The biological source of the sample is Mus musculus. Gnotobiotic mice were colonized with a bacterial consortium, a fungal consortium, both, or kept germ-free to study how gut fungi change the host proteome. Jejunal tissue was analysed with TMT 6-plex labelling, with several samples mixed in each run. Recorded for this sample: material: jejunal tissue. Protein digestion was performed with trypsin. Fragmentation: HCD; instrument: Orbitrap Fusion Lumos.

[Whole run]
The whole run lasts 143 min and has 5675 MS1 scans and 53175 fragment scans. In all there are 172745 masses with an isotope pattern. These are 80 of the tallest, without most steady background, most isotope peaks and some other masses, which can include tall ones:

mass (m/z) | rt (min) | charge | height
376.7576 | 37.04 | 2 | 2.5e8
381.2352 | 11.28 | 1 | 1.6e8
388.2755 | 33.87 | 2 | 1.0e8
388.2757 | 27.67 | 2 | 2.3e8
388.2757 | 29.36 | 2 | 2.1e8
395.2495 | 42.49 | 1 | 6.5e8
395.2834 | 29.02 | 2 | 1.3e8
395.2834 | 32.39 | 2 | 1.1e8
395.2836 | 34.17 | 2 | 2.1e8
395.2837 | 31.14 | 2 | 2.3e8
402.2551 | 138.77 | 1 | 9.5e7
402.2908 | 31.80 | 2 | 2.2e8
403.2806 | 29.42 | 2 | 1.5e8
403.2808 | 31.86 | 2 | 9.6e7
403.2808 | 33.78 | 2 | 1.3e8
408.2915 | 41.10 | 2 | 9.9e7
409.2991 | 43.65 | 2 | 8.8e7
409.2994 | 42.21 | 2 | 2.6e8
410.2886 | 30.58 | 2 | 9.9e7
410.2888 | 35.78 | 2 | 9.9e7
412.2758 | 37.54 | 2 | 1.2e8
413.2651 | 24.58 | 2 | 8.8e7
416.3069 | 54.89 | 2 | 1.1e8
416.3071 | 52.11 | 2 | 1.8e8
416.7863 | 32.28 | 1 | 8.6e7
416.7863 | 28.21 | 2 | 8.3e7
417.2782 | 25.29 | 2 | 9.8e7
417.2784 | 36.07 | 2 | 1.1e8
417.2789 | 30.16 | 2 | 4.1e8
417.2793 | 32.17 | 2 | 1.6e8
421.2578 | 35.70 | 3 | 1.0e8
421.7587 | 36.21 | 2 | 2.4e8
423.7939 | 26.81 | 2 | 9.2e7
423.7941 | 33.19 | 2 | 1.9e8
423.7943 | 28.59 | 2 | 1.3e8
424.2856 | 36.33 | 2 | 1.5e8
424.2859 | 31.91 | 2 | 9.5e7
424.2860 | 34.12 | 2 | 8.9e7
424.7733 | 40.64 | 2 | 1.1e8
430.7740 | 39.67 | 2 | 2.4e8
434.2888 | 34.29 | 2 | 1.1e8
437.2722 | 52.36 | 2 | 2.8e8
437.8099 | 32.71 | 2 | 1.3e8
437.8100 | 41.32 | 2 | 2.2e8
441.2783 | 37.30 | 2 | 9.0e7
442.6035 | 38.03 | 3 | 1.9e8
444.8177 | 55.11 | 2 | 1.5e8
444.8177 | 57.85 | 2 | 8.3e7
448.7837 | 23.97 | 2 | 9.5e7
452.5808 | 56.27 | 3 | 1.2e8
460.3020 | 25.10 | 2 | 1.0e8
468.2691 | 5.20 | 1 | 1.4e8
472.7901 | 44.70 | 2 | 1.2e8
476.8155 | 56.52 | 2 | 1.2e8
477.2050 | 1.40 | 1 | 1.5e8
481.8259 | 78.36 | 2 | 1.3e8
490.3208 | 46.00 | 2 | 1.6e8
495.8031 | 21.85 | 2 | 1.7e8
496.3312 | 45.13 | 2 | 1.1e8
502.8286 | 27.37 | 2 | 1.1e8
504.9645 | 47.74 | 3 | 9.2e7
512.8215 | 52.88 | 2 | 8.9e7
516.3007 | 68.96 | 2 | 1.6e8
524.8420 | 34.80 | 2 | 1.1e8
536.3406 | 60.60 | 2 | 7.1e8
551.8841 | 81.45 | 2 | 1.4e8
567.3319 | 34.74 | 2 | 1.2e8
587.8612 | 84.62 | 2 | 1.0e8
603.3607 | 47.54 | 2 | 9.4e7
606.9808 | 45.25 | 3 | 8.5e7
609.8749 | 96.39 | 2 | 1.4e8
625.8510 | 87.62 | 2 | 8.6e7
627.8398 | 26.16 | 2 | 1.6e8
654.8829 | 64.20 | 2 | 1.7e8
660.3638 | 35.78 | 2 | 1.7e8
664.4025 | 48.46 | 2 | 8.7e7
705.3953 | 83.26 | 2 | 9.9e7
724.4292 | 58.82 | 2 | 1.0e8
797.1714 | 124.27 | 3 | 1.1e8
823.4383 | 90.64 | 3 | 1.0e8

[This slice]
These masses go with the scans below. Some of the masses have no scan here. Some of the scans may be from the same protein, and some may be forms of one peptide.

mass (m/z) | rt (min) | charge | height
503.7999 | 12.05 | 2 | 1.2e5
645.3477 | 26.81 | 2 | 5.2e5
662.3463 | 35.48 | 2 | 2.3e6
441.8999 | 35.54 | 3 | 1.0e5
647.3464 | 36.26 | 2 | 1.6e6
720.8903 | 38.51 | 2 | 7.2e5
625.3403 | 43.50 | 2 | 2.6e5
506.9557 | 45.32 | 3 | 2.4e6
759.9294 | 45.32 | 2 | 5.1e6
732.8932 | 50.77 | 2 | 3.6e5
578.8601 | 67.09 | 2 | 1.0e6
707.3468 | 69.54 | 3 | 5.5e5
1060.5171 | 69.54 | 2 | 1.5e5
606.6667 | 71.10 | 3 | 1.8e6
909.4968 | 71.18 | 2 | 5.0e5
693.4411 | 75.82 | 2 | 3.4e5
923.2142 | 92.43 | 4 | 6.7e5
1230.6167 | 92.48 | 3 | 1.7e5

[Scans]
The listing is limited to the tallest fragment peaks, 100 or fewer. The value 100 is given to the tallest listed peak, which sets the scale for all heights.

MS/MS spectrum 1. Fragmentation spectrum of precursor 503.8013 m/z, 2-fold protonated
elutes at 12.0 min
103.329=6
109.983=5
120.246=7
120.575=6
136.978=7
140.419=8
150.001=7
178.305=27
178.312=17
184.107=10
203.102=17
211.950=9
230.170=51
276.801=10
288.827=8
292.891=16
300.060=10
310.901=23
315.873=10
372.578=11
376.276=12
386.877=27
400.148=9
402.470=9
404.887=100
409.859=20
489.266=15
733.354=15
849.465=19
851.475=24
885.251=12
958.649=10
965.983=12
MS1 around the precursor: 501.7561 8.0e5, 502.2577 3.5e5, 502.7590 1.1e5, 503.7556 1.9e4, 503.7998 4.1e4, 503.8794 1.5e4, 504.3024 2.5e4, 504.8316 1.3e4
Ions assigned: nothing assigned
Peptide: unknown

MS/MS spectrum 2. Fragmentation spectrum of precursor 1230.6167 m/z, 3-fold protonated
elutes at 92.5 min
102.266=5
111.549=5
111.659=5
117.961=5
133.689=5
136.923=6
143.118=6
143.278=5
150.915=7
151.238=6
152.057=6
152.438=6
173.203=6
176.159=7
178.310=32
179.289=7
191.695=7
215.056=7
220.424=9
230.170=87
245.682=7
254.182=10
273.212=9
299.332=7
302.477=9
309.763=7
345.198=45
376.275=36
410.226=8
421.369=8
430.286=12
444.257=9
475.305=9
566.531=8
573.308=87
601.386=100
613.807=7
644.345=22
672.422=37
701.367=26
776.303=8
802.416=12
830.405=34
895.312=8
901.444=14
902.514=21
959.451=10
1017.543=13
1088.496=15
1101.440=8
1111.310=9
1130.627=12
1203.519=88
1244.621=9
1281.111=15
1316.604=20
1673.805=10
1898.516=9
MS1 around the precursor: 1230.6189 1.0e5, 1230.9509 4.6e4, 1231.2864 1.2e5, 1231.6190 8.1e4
Ions assigned: whole tag (230.170); b1 (345.198); y1 (376.275); a2 (430.286); b3 (573.308); y3 (601.386); b4 (644.345); y4 (672.422); b5 (701.367); a6 (802.416); b6 (830.405); int PEDSK(tmt)D (901.444); y6 (902.514); b7 (959.451); y7 (1017.543); b8 (1088.496); y8 (1130.627); b9 (1203.519); b10 (1316.604)
Peptide: (tmt)-DLDAGEEEDIPEDSK(tmt)DTIEIDTEAPQK(tmt) - 99%
From: Sodium/glucose cotransporter 1 (Slc5a1, Q8C3K6)

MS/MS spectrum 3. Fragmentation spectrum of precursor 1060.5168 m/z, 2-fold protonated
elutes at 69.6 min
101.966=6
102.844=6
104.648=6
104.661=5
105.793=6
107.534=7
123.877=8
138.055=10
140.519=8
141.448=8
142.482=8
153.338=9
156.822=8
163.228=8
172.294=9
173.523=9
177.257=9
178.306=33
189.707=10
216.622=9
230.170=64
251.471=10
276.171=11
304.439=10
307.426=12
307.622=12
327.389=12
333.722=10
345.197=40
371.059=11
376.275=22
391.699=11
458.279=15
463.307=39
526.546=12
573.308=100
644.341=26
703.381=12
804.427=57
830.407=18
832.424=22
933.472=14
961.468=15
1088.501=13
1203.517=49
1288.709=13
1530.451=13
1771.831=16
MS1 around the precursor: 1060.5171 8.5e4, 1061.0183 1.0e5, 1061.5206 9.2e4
Relative to scan 2, this peptide measures about 1569.81 Da lighter. Recurring here: that scan's b1, b3, b4, b6, b8, b9 and y1.
Ions assigned: whole tag (230.170); b1 (345.197); y1 (376.275); b2 (458.279); y2 (463.307); b3 (573.308); b4 (644.341); y5 (804.427); b6 (830.407); b8 (1088.501); b9 (1203.517)
Peptide: (tmt)-DLDAGEEEDIPEDSK(tmt) - 99%
From: Sodium/glucose cotransporter 1 (Slc5a1, Q8C3K6)

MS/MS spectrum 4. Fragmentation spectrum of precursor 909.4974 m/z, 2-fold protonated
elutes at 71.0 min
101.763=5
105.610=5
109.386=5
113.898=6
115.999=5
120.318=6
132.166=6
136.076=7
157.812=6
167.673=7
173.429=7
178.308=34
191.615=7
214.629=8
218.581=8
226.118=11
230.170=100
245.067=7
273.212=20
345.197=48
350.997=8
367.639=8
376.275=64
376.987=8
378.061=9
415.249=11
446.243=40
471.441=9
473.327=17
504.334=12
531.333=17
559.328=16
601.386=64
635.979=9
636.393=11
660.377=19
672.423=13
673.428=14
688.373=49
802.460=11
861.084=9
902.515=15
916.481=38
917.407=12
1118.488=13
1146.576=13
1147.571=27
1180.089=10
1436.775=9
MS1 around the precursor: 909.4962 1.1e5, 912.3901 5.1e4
Relative to scan 2, the neutral mass is about 1871.85 Da lighter. The peaks in common include that scan's b1, y1, y3, y4 and y6.
Ions assigned: int PQ (226.118); whole tag (230.170); b1 (345.197); y1 (376.275); b2 (446.243); y2 (504.334); a3 (531.333); b3 (559.328); y3 (601.386); a4 (660.377); y4 (672.423); b4 (688.373); y6 (902.515); b6 (916.481); b8 (1146.576)
Peptide: (tmt)-DTIEIDTEAPQK(tmt) - 99%
From: Sodium/glucose cotransporter 1 (Slc5a1, Q8C3K6)

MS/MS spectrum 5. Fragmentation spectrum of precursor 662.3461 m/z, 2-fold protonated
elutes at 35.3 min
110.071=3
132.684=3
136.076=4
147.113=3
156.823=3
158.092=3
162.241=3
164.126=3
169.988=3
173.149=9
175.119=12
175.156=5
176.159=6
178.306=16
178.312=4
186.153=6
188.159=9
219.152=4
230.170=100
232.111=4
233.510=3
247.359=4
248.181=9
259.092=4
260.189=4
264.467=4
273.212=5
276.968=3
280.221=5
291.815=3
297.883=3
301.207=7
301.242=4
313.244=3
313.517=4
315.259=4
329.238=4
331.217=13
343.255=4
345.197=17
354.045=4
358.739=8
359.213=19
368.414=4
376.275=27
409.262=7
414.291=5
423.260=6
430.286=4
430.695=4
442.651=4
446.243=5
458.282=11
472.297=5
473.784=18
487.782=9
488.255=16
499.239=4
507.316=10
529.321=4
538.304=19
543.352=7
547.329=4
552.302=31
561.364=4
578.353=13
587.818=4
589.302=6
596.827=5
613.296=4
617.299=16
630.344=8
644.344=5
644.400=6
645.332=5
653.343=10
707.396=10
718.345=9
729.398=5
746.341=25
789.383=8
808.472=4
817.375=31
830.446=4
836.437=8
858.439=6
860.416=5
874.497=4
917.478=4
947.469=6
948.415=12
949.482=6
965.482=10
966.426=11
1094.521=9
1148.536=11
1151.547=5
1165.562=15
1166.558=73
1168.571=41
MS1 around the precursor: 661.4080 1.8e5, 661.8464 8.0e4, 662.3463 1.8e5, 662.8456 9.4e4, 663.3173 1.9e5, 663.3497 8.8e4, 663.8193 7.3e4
Ions assigned: whole tag (230.170); a1 (331.217); y4-H2O^2 (345.197); b1 (359.213); y1 (376.275); b2 (488.255); y2 (507.316); y3 (578.353); a3 (589.302); b3 (617.299); p-H2O^2 (653.343); y4 (707.396); a4 (718.345); b4 (746.341); a5 (789.383); b5 (817.375); y5 (836.437); y6-H2O (947.469); b6 (948.415); y6 (965.482)
Peptide: (tmt)-EEEEAMK(tmt) - 99%
From: Sodium/glucose cotransporter 1 (Slc5a1, Q8C3K6)

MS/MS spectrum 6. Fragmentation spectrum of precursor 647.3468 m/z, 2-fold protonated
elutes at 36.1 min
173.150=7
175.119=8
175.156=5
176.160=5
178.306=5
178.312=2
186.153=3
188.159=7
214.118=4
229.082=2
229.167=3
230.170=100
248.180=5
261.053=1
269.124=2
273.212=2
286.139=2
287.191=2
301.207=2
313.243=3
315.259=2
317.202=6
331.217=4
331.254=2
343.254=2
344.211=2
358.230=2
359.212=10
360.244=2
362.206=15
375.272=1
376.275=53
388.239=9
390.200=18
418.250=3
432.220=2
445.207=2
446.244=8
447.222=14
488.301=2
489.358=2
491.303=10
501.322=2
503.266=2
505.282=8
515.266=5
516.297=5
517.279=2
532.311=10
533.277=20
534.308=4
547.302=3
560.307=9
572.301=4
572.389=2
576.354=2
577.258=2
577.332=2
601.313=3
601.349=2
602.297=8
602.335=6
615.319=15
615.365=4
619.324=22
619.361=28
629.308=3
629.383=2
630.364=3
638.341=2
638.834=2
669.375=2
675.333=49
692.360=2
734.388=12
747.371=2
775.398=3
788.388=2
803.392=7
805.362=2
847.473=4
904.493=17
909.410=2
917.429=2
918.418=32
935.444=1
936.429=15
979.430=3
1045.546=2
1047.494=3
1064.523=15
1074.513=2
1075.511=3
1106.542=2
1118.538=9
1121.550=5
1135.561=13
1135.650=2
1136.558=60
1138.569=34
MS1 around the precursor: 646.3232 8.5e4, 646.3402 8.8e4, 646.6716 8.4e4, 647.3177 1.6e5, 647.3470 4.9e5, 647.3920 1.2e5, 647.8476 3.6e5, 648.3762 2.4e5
Ions assigned: whole tag (230.170); int GLD (286.139); a1 (362.206); y1 (376.275); b1 (390.200); b2 (447.222); y2 (491.303); a3 (532.311); b3 (560.307); y3-H2O (601.349); y3-NH3 (602.335); y3 (619.361); p-H2O^2 (638.341); p-NH3^2 (638.834); b4 (675.333); y4 (734.388); a5 (775.398); b5 (803.392); y5 (847.473); y6 (904.493); b6 (918.418)
Peptide: (tmt)-C(cam)GLDQDK(tmt) - 99%
From: Sodium/glucose cotransporter 1 (Slc5a1, Q8C3K6)

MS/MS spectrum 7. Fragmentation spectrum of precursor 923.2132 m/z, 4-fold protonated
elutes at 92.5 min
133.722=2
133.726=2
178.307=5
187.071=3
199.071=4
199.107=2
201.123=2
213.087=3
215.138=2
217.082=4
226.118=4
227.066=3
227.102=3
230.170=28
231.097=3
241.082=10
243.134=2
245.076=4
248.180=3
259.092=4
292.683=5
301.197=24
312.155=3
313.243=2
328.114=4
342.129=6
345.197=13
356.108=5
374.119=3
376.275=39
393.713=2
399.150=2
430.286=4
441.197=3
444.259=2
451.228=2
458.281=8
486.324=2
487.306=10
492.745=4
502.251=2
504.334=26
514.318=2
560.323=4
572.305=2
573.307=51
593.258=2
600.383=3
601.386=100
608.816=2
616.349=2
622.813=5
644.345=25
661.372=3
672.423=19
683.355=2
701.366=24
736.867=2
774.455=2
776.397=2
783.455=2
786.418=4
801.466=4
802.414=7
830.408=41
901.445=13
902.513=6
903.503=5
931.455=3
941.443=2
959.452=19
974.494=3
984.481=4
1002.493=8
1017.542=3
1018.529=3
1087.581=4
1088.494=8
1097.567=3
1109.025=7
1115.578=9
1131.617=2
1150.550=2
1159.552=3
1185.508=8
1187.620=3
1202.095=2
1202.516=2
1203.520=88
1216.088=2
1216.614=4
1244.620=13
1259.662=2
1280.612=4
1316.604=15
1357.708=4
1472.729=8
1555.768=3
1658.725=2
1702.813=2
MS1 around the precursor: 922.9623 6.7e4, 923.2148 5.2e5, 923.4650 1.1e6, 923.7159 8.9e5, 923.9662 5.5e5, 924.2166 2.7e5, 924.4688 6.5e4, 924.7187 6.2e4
The same neutral mass as scan 2, at another charge and at about the same time. The peaks in common include that scan's b8, b9, b10, y1, y3, y4, y6 and y7.
Ions assigned: int DA (187.071); int DT-H2O (199.071); int PE-CO (199.107); int TE-H2O (213.087); int TI (215.138); int DT (217.082); int PQ (226.118); int ED-H2O (227.066); int PE (227.102); whole tag (230.170); int TE (231.097); int EE-H2O (241.082); int IE (243.134); int ED (245.076); int EE (259.092); y3-NH3^2 (292.683); y3^2 (301.197); int PED (342.129); b1 (345.197); int EED-H2O (356.108); int EED (374.119); y1 (376.275); a2 (430.286); b2 (458.281); y2-H2O (486.324); y2-NH3 (487.306); y2 (504.334); int DSK(tmt) (560.323); b3 (573.307); y3 (601.386); a4 (616.349); b4 (644.345); int SK(tmt)DT (661.372); y4 (672.423); b5-H2O (683.355); b5 (701.366); y5-H2O (783.455); int PEDSK(tmt) (786.418); y5 (801.466); a6 (802.414); b6 (830.408); int PEDSK(tmt)D (901.445); y6 (902.513); a7 (931.455); b7-H2O (941.443); b7 (959.452); y7 (1017.542); b8 (1088.494); b16^2 (1109.025); b17-H2O^2 (1150.550); b17^2 (1159.552); b9-H2O (1185.508); y17^2 (1187.620); b9 (1203.520); b18^2 (1216.088); y9 (1259.662); b19^2 (1280.612); b10 (1316.604)
Peptide: (tmt)-DLDAGEEEDIPEDSK(tmt)DTIEIDTEAPQK(tmt) - 99%
From: Sodium/glucose cotransporter 1 (Slc5a1, Q8C3K6)

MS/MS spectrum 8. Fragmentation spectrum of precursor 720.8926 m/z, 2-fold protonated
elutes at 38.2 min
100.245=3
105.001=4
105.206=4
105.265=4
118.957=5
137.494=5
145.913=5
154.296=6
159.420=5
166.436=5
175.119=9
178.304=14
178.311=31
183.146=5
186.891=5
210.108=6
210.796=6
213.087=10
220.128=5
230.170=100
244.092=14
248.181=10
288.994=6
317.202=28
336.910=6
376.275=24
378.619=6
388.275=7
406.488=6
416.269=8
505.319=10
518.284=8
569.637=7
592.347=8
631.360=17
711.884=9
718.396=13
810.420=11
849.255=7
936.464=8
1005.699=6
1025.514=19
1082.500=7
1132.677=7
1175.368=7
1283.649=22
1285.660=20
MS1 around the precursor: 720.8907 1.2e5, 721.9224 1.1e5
Ions assigned: whole tag (230.170); b1 (317.202); y1 (376.275); a2 (388.275); b2 (416.269); y2 (505.319); y3 (592.347); b4 (631.360); p-H2O^2 (711.884); b5 (718.396); y5 (810.420); b7 (936.464); y7 (1025.514)
Peptide: (tmt)-SVSQSMSEK(tmt) - 99%
From: Selenide, water dikinase 2 (Sephs2, P97364)

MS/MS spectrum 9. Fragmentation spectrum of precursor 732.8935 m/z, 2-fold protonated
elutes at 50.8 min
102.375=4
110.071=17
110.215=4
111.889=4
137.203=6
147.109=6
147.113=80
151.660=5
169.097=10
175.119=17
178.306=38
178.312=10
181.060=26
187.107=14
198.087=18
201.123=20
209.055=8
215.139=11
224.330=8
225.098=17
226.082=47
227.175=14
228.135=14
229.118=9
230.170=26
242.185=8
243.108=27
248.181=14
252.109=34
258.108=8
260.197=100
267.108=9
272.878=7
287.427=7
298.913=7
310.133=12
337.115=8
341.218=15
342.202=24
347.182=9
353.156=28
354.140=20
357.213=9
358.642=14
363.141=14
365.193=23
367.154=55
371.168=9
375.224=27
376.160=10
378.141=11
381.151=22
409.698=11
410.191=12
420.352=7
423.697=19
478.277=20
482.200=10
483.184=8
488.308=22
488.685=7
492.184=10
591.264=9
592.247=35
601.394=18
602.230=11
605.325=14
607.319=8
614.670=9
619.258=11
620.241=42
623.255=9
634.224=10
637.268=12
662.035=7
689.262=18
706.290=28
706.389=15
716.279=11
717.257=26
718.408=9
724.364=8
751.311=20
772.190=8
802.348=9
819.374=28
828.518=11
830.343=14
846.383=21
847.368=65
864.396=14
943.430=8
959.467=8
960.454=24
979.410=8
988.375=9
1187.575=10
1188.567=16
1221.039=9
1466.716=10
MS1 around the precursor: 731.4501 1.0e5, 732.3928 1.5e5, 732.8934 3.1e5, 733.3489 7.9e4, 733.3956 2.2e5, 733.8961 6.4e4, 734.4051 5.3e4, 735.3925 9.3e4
Ions assigned: nothing assigned
Peptide: unidentified

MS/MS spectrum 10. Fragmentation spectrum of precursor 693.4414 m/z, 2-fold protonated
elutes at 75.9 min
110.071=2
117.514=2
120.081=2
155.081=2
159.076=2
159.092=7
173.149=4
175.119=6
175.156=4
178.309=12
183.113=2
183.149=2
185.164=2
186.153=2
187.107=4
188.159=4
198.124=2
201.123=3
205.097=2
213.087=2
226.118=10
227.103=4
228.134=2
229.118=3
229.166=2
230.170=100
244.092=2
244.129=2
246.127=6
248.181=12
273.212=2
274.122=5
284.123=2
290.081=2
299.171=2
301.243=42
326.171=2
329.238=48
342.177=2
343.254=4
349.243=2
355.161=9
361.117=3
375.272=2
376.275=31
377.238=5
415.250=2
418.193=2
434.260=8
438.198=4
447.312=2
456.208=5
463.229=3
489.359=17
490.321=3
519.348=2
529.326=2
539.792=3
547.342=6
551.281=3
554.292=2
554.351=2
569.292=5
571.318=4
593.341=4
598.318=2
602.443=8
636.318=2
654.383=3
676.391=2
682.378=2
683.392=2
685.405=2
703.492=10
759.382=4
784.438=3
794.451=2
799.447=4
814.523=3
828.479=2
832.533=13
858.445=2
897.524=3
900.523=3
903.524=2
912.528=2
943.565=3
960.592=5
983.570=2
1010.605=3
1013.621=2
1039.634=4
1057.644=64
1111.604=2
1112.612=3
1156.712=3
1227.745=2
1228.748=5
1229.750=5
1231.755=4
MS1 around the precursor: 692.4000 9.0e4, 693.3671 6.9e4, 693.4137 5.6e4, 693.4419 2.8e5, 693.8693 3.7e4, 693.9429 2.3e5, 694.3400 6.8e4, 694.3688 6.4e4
Ions assigned: int PQ-CO (198.124); int PQ (226.118); whole tag (230.170); a1 (301.243); b1 (329.238); int PQE (355.161); y1 (376.275); int PQET (456.208); y2 (489.359); y7^2 (529.326); b3 (554.351); int PQETL (569.292); y3 (602.443); int PQETLL (682.378); b4 (683.392); y4 (703.492); b5 (784.438); y5-H2O (814.523); y5 (832.533); b6 (897.524); y6-NH3 (943.565); y6 (960.592); b7 (1010.605); y7-H2O (1039.634); y7 (1057.644)
Peptide: (tmt)-VPQETLLK(tmt) - 99%
From: Selenide, water dikinase 2 (Sephs2, P97364)

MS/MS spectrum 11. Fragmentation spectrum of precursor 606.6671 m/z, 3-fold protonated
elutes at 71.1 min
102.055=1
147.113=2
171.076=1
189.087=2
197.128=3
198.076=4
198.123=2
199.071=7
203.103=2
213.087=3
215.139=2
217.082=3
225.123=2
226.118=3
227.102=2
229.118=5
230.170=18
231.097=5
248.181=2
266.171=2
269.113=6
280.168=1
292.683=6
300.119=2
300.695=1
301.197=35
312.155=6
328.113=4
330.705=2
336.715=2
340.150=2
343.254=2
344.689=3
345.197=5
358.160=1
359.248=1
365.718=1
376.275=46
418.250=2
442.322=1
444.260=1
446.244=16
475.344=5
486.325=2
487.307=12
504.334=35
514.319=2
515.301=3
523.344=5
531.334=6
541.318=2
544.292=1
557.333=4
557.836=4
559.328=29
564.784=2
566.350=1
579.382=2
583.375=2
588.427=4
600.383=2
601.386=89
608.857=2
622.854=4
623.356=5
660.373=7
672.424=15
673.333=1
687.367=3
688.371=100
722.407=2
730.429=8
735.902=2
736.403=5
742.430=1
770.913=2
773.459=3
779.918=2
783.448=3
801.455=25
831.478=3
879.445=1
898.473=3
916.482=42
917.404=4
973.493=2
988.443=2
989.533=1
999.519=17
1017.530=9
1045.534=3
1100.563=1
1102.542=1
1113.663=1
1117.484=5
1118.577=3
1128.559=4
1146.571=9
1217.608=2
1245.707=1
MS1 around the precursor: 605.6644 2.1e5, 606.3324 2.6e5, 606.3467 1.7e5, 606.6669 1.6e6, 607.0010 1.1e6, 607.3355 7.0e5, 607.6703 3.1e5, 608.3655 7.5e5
Same neutral mass as scan 4, at another charge and at about the same time. Recurring here: scan 4's b3, b4, b6, b8, y1, y2, y3 and y4.
Ions assigned: immonium E (102.055); int DT-CO (189.087); int TI-H2O (197.128); int PQ-CO (198.123); int DT-H2O (199.071); int TE-CO (203.103); int TE-H2O (213.087); int TI (215.139); int DT (217.082); int PQ (226.118); int ID (229.118); whole tag (230.170); int TE (231.097); y3-NH3^2 (292.683); y3^2 (301.197); y4^2 (336.715); int EID-H2O (340.150); b1 (345.197); int EID (358.160); y1-NH3 (359.248); y1 (376.275); a2 (418.250); b2 (446.244); y2-H2O (486.325); y2-NH3 (487.307); y2 (504.334); a3 (531.334); b3-H2O (541.318); b3 (559.328); y3-H2O (583.375); y3 (601.386); a4 (660.373); y4 (672.424); b4 (688.371); a5 (773.459); b5-H2O (783.448); b5 (801.455); b6-H2O (898.473); b6 (916.482); a7 (989.533); b7-H2O (999.519); b7 (1017.530); a8 (1118.577); b8-H2O (1128.559); b8 (1146.571); b9 (1217.608)
Peptide: (tmt)-DTIEIDTEAPQK(tmt) - 99%
From: Sodium/glucose cotransporter 1 (Slc5a1, Q8C3K6)

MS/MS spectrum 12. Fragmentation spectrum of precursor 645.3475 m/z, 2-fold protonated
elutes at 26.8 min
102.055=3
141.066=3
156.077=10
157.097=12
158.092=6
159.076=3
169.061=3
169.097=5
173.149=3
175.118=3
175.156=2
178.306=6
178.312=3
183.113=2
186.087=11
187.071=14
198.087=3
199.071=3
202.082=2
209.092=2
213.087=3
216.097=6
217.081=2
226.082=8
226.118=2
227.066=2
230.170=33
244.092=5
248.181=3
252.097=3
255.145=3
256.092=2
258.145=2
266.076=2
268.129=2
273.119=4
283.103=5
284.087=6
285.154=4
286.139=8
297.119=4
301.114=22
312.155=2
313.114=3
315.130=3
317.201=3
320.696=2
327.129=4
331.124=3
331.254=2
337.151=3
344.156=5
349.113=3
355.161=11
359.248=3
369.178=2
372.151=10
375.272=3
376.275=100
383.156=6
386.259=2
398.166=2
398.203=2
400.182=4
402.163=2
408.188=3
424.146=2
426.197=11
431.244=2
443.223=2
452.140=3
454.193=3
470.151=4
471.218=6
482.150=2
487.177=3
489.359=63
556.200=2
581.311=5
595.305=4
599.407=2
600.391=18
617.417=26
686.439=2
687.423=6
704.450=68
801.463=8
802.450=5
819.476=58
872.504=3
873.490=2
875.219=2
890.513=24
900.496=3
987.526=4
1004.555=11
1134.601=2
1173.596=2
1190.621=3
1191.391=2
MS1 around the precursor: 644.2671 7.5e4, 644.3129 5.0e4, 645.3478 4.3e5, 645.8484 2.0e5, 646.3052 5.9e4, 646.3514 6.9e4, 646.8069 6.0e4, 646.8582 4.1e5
Ions assigned: immonium E (102.055); b2 (157.097); int NA-CO (158.092); int GE-CO (159.076); int GE-H2O (169.061); int NA (186.087); int GE (187.071); int SQ-H2O (198.087); int SQ (216.097); int EN-H2O (226.082); whole tag (230.170); int EN (244.092); a3 (258.145); b3-H2O (268.129); int GEN-H2O (283.103); b3 (286.139); int ENA-H2O (297.119); int GEN (301.114); int DSQ-H2O (313.114); int ENA (315.130); int DSQ (331.124); y1-NH3 (359.248); int GENA (372.151); y1 (376.275); b4-NH3 (383.156); b4 (400.182); int ADSQ (402.163); a5 (443.223); b5-NH3 (454.193); b5 (471.218); y2 (489.359); y3-H2O (599.407); y3-NH3 (600.391); y3 (617.417); y4-H2O (686.439); y4-NH3 (687.423); y4 (704.450); y5-H2O (801.463); y5-NH3 (802.450); y5 (819.476); y6-H2O (872.504); y6-NH3 (873.490); y6 (890.513); y7-NH3 (987.526); y7 (1004.555); y9-NH3 (1173.596); y9 (1190.621)
Peptide: VGENADSQIK(tmt) - 99%
From: Histone H1.0 (H1-0, P10922)

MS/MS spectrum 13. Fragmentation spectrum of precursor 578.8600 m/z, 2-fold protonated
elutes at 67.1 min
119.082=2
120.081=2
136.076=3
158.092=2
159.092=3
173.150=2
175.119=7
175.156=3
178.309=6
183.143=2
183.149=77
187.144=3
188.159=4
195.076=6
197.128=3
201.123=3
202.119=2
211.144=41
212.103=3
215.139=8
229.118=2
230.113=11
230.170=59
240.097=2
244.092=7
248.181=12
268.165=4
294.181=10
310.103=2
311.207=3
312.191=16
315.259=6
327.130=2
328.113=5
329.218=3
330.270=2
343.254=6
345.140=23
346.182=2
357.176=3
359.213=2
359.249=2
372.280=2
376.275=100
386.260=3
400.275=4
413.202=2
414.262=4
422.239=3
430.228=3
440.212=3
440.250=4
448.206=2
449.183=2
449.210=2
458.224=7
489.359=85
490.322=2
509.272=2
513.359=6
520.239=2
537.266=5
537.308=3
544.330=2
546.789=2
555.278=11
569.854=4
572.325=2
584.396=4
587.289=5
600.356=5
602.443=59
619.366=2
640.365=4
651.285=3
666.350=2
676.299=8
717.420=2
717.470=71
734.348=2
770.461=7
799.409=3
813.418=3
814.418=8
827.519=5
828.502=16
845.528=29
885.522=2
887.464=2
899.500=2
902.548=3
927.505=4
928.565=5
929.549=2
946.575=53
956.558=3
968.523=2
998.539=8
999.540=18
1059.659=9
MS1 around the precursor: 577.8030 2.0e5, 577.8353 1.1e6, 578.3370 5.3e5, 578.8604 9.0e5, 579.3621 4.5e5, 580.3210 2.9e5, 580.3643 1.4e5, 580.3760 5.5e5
Compared with scan 10, the neutral mass is about 229.16 Da lighter. The peaks in common include that scan's y1, y2 and y3. Moved by the same mass: scan 10's b5 to 555.278.
Ions assigned: b2 (197.128); whole tag (230.170); y1-NH3 (359.249); y1 (376.275); y2 (489.359); b5-H2O (537.266); b5 (555.278); p-H2O^2 (569.854); y3 (602.443)
Peptide: VPQETLLK(tmt) - 90%
From: Selenide, water dikinase 2 (Sephs2, P97364)

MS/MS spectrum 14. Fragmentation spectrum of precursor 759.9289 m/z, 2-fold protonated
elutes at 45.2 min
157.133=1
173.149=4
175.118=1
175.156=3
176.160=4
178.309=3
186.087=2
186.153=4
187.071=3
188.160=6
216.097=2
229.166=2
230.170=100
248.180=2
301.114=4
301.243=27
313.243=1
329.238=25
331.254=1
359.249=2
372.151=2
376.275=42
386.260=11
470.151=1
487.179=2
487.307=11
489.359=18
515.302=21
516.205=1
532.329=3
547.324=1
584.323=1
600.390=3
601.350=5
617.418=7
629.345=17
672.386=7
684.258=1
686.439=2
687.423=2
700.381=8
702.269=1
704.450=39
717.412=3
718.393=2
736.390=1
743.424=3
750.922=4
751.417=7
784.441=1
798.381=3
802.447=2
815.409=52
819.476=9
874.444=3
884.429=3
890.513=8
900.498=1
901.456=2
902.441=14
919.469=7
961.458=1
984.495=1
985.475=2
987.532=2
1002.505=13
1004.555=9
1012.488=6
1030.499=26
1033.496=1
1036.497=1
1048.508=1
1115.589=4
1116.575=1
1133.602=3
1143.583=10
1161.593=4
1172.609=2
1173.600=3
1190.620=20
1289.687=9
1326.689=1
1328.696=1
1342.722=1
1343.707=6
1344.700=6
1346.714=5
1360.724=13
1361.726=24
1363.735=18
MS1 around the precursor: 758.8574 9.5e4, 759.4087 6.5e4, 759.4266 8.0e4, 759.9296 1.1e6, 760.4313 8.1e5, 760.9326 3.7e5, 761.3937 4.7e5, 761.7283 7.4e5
Relative to scan 12, the neutral mass is about 229.16 Da heavier. The peaks in common include scan 12's y1, y2, y3, y4, y5, y6, y7 and y9. Shifted by that mass: that scan's b2 to 386.260, b3 to 515.302, b4 to 629.345, b5 to 700.381.
Ions assigned: int NA (186.087); int GE (187.071); int SQ (216.097); whole tag (230.170); int GEN (301.114); a1 (301.243); b1 (329.238); y1-NH3 (359.249); int GENA (372.151); y1 (376.275); b2 (386.260); a3 (487.307); y2 (489.359); b3 (515.302); y3-NH3 (600.390); a4 (601.350); y3 (617.418); b4 (629.345); a5 (672.386); y4-H2O (686.439); y4-NH3 (687.423); b5 (700.381); y4 (704.450); p-H2O^2 (750.922); p-NH3^2 (751.417); b6-NH3 (798.381); y5-NH3 (802.447); b6 (815.409); y5 (819.476); a7 (874.444); b7-H2O (884.429); y6 (890.513); b7 (902.441); y7-NH3 (987.532); a8 (1002.505); y7 (1004.555); b8-H2O (1012.488); b8 (1030.499); y8-H2O (1115.589); y8-NH3 (1116.575); y8 (1133.602); b9 (1143.583); y9-H2O (1172.609); y9-NH3 (1173.600); y9 (1190.620)
Peptide: (tmt)-VGENADSQIK(tmt) - 99%
From: Histone H1.0 (H1-0, P10922)

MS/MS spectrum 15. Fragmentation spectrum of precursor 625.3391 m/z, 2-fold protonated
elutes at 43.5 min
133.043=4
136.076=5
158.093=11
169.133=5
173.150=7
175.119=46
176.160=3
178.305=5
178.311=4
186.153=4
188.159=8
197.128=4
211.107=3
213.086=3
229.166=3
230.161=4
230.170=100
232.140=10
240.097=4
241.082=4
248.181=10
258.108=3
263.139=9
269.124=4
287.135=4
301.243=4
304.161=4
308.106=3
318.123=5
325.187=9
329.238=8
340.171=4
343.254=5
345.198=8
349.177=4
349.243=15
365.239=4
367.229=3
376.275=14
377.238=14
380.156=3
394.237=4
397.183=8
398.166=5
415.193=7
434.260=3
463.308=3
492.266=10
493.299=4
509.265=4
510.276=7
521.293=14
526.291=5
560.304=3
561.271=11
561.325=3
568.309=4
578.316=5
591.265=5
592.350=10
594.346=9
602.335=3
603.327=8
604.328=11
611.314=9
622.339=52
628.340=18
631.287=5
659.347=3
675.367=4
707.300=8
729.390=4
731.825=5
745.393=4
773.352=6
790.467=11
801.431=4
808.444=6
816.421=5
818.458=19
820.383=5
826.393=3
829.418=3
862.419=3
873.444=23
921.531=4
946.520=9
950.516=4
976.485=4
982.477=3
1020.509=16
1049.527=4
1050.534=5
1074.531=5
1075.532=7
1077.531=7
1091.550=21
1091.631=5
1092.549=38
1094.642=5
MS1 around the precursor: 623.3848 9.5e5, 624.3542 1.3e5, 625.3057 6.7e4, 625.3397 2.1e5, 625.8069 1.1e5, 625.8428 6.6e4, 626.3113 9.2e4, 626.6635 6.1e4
Ions assigned: y1-NH3 (158.093); y1 (175.119); whole tag (230.170); y2-NH3 (287.135); y2 (304.161); int PVQ (325.187); a1 (349.243); b1 (377.238); y3-NH3 (415.193); b2 (434.260); a3 (493.299); b3 (521.293); a4 (594.346); b4-H2O (604.328); y5-NH3 (611.314); b4 (622.339); y5 (628.340); y6 (729.390); a6 (790.467); y7 (816.421); b6 (818.458); y8 (873.444); b7 (946.520)
Peptide: (tmt)-FGSTPVQER - 99%
From: Pantetheinase (Vnn1, Q9Z0K8)

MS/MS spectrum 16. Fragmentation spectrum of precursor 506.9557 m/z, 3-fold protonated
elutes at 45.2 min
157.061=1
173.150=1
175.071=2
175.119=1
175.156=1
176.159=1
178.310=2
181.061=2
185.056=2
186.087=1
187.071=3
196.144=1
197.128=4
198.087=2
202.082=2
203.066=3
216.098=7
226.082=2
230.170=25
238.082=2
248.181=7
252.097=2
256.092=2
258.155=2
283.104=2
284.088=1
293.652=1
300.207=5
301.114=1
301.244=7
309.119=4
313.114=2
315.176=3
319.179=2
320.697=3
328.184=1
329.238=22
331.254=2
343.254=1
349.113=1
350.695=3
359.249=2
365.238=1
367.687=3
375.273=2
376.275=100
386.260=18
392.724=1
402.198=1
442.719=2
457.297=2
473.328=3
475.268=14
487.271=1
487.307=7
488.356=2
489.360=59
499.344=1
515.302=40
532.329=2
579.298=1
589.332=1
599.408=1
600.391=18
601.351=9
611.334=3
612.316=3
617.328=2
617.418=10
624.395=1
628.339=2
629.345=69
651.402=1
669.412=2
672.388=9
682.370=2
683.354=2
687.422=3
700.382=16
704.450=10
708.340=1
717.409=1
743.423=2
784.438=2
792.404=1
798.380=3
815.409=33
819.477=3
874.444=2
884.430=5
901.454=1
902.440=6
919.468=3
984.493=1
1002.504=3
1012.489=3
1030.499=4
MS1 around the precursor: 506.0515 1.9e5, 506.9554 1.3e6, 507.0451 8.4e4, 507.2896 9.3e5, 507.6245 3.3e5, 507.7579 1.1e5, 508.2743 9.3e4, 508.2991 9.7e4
Same neutral mass as scan 14, at another charge and at about the same time. Shared peaks include that scan's b6, b7, b8, y1, y2, y3, y4 and y5.
Ions assigned: int DS-CO (175.071); int DS-H2O (185.056); int NA (186.087); int GE (187.071); int SQ-H2O (198.087); int DS (203.066); int SQ (216.098); whole tag (230.170); int GEN-H2O (283.104); int GEN (301.114); a1 (301.244); b1 (329.238); y1-NH3 (359.249); y1 (376.275); b2 (386.260); a3 (487.307); y2 (489.360); b3 (515.302); y3-H2O (599.408); y3-NH3 (600.391); a4 (601.351); b4-H2O (611.334); b4-NH3 (612.316); y3 (617.418); b4 (629.345); a5 (672.388); b5-H2O (682.370); b5-NH3 (683.354); y4-NH3 (687.422); b5 (700.382); y4 (704.450); b6-NH3 (798.380); b6 (815.409); y5 (819.477); a7 (874.444); b7-H2O (884.430); b7 (902.440); a8 (1002.504); b8-H2O (1012.489); b8 (1030.499)
Peptide: (tmt)-VGENADSQIK(tmt) - 99%
From: Histone H1.0 (H1-0, P10922)

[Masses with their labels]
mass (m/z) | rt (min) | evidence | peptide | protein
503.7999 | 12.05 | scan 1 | not assigned | -
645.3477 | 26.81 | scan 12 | VGENADSQIK(tmt) | H1-0
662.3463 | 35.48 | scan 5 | (tmt)-EEEEAMK(tmt) | Slc5a1
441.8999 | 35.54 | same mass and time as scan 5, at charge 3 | (tmt)-EEEEAMK(tmt) | Slc5a1
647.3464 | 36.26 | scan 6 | (tmt)-C(cam)GLDQDK(tmt) | Slc5a1
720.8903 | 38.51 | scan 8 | (tmt)-SVSQSMSEK(tmt) | Sephs2
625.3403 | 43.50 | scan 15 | (tmt)-FGSTPVQER | Vnn1
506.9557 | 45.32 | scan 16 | (tmt)-VGENADSQIK(tmt) | H1-0
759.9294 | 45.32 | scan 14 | (tmt)-VGENADSQIK(tmt) | H1-0
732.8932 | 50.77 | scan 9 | not assigned | -
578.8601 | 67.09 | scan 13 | VPQETLLK(tmt) | Sephs2
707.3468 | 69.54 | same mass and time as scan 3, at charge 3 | (tmt)-DLDAGEEEDIPEDSK(tmt) | Slc5a1
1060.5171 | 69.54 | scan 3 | (tmt)-DLDAGEEEDIPEDSK(tmt) | Slc5a1
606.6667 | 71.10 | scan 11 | (tmt)-DTIEIDTEAPQK(tmt) | Slc5a1
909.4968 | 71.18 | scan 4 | (tmt)-DTIEIDTEAPQK(tmt) | Slc5a1
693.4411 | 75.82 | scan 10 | (tmt)-VPQETLLK(tmt) | Sephs2
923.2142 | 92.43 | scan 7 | (tmt)-DLDAGEEEDIPEDSK(tmt)DTIEIDTEAPQK(tmt) | Slc5a1
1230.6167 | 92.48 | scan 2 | (tmt)-DLDAGEEEDIPEDSK(tmt)DTIEIDTEAPQK(tmt) | Slc5a1

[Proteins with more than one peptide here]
- Scans 2, 3, 4, 5, 6, 7 and 11: 5 peptides of Sodium/glucose cotransporter 1 (Slc5a1, Q8C3K6). These scans cover residues 572-598, 611-617 and 624-630 of its 665 residues.
- Scans 8, 10 and 13: 2 peptides of Selenide, water dikinase 2 (Sephs2, P97364). These scans cover residues 67-74 and 181-189 of its 452 residues.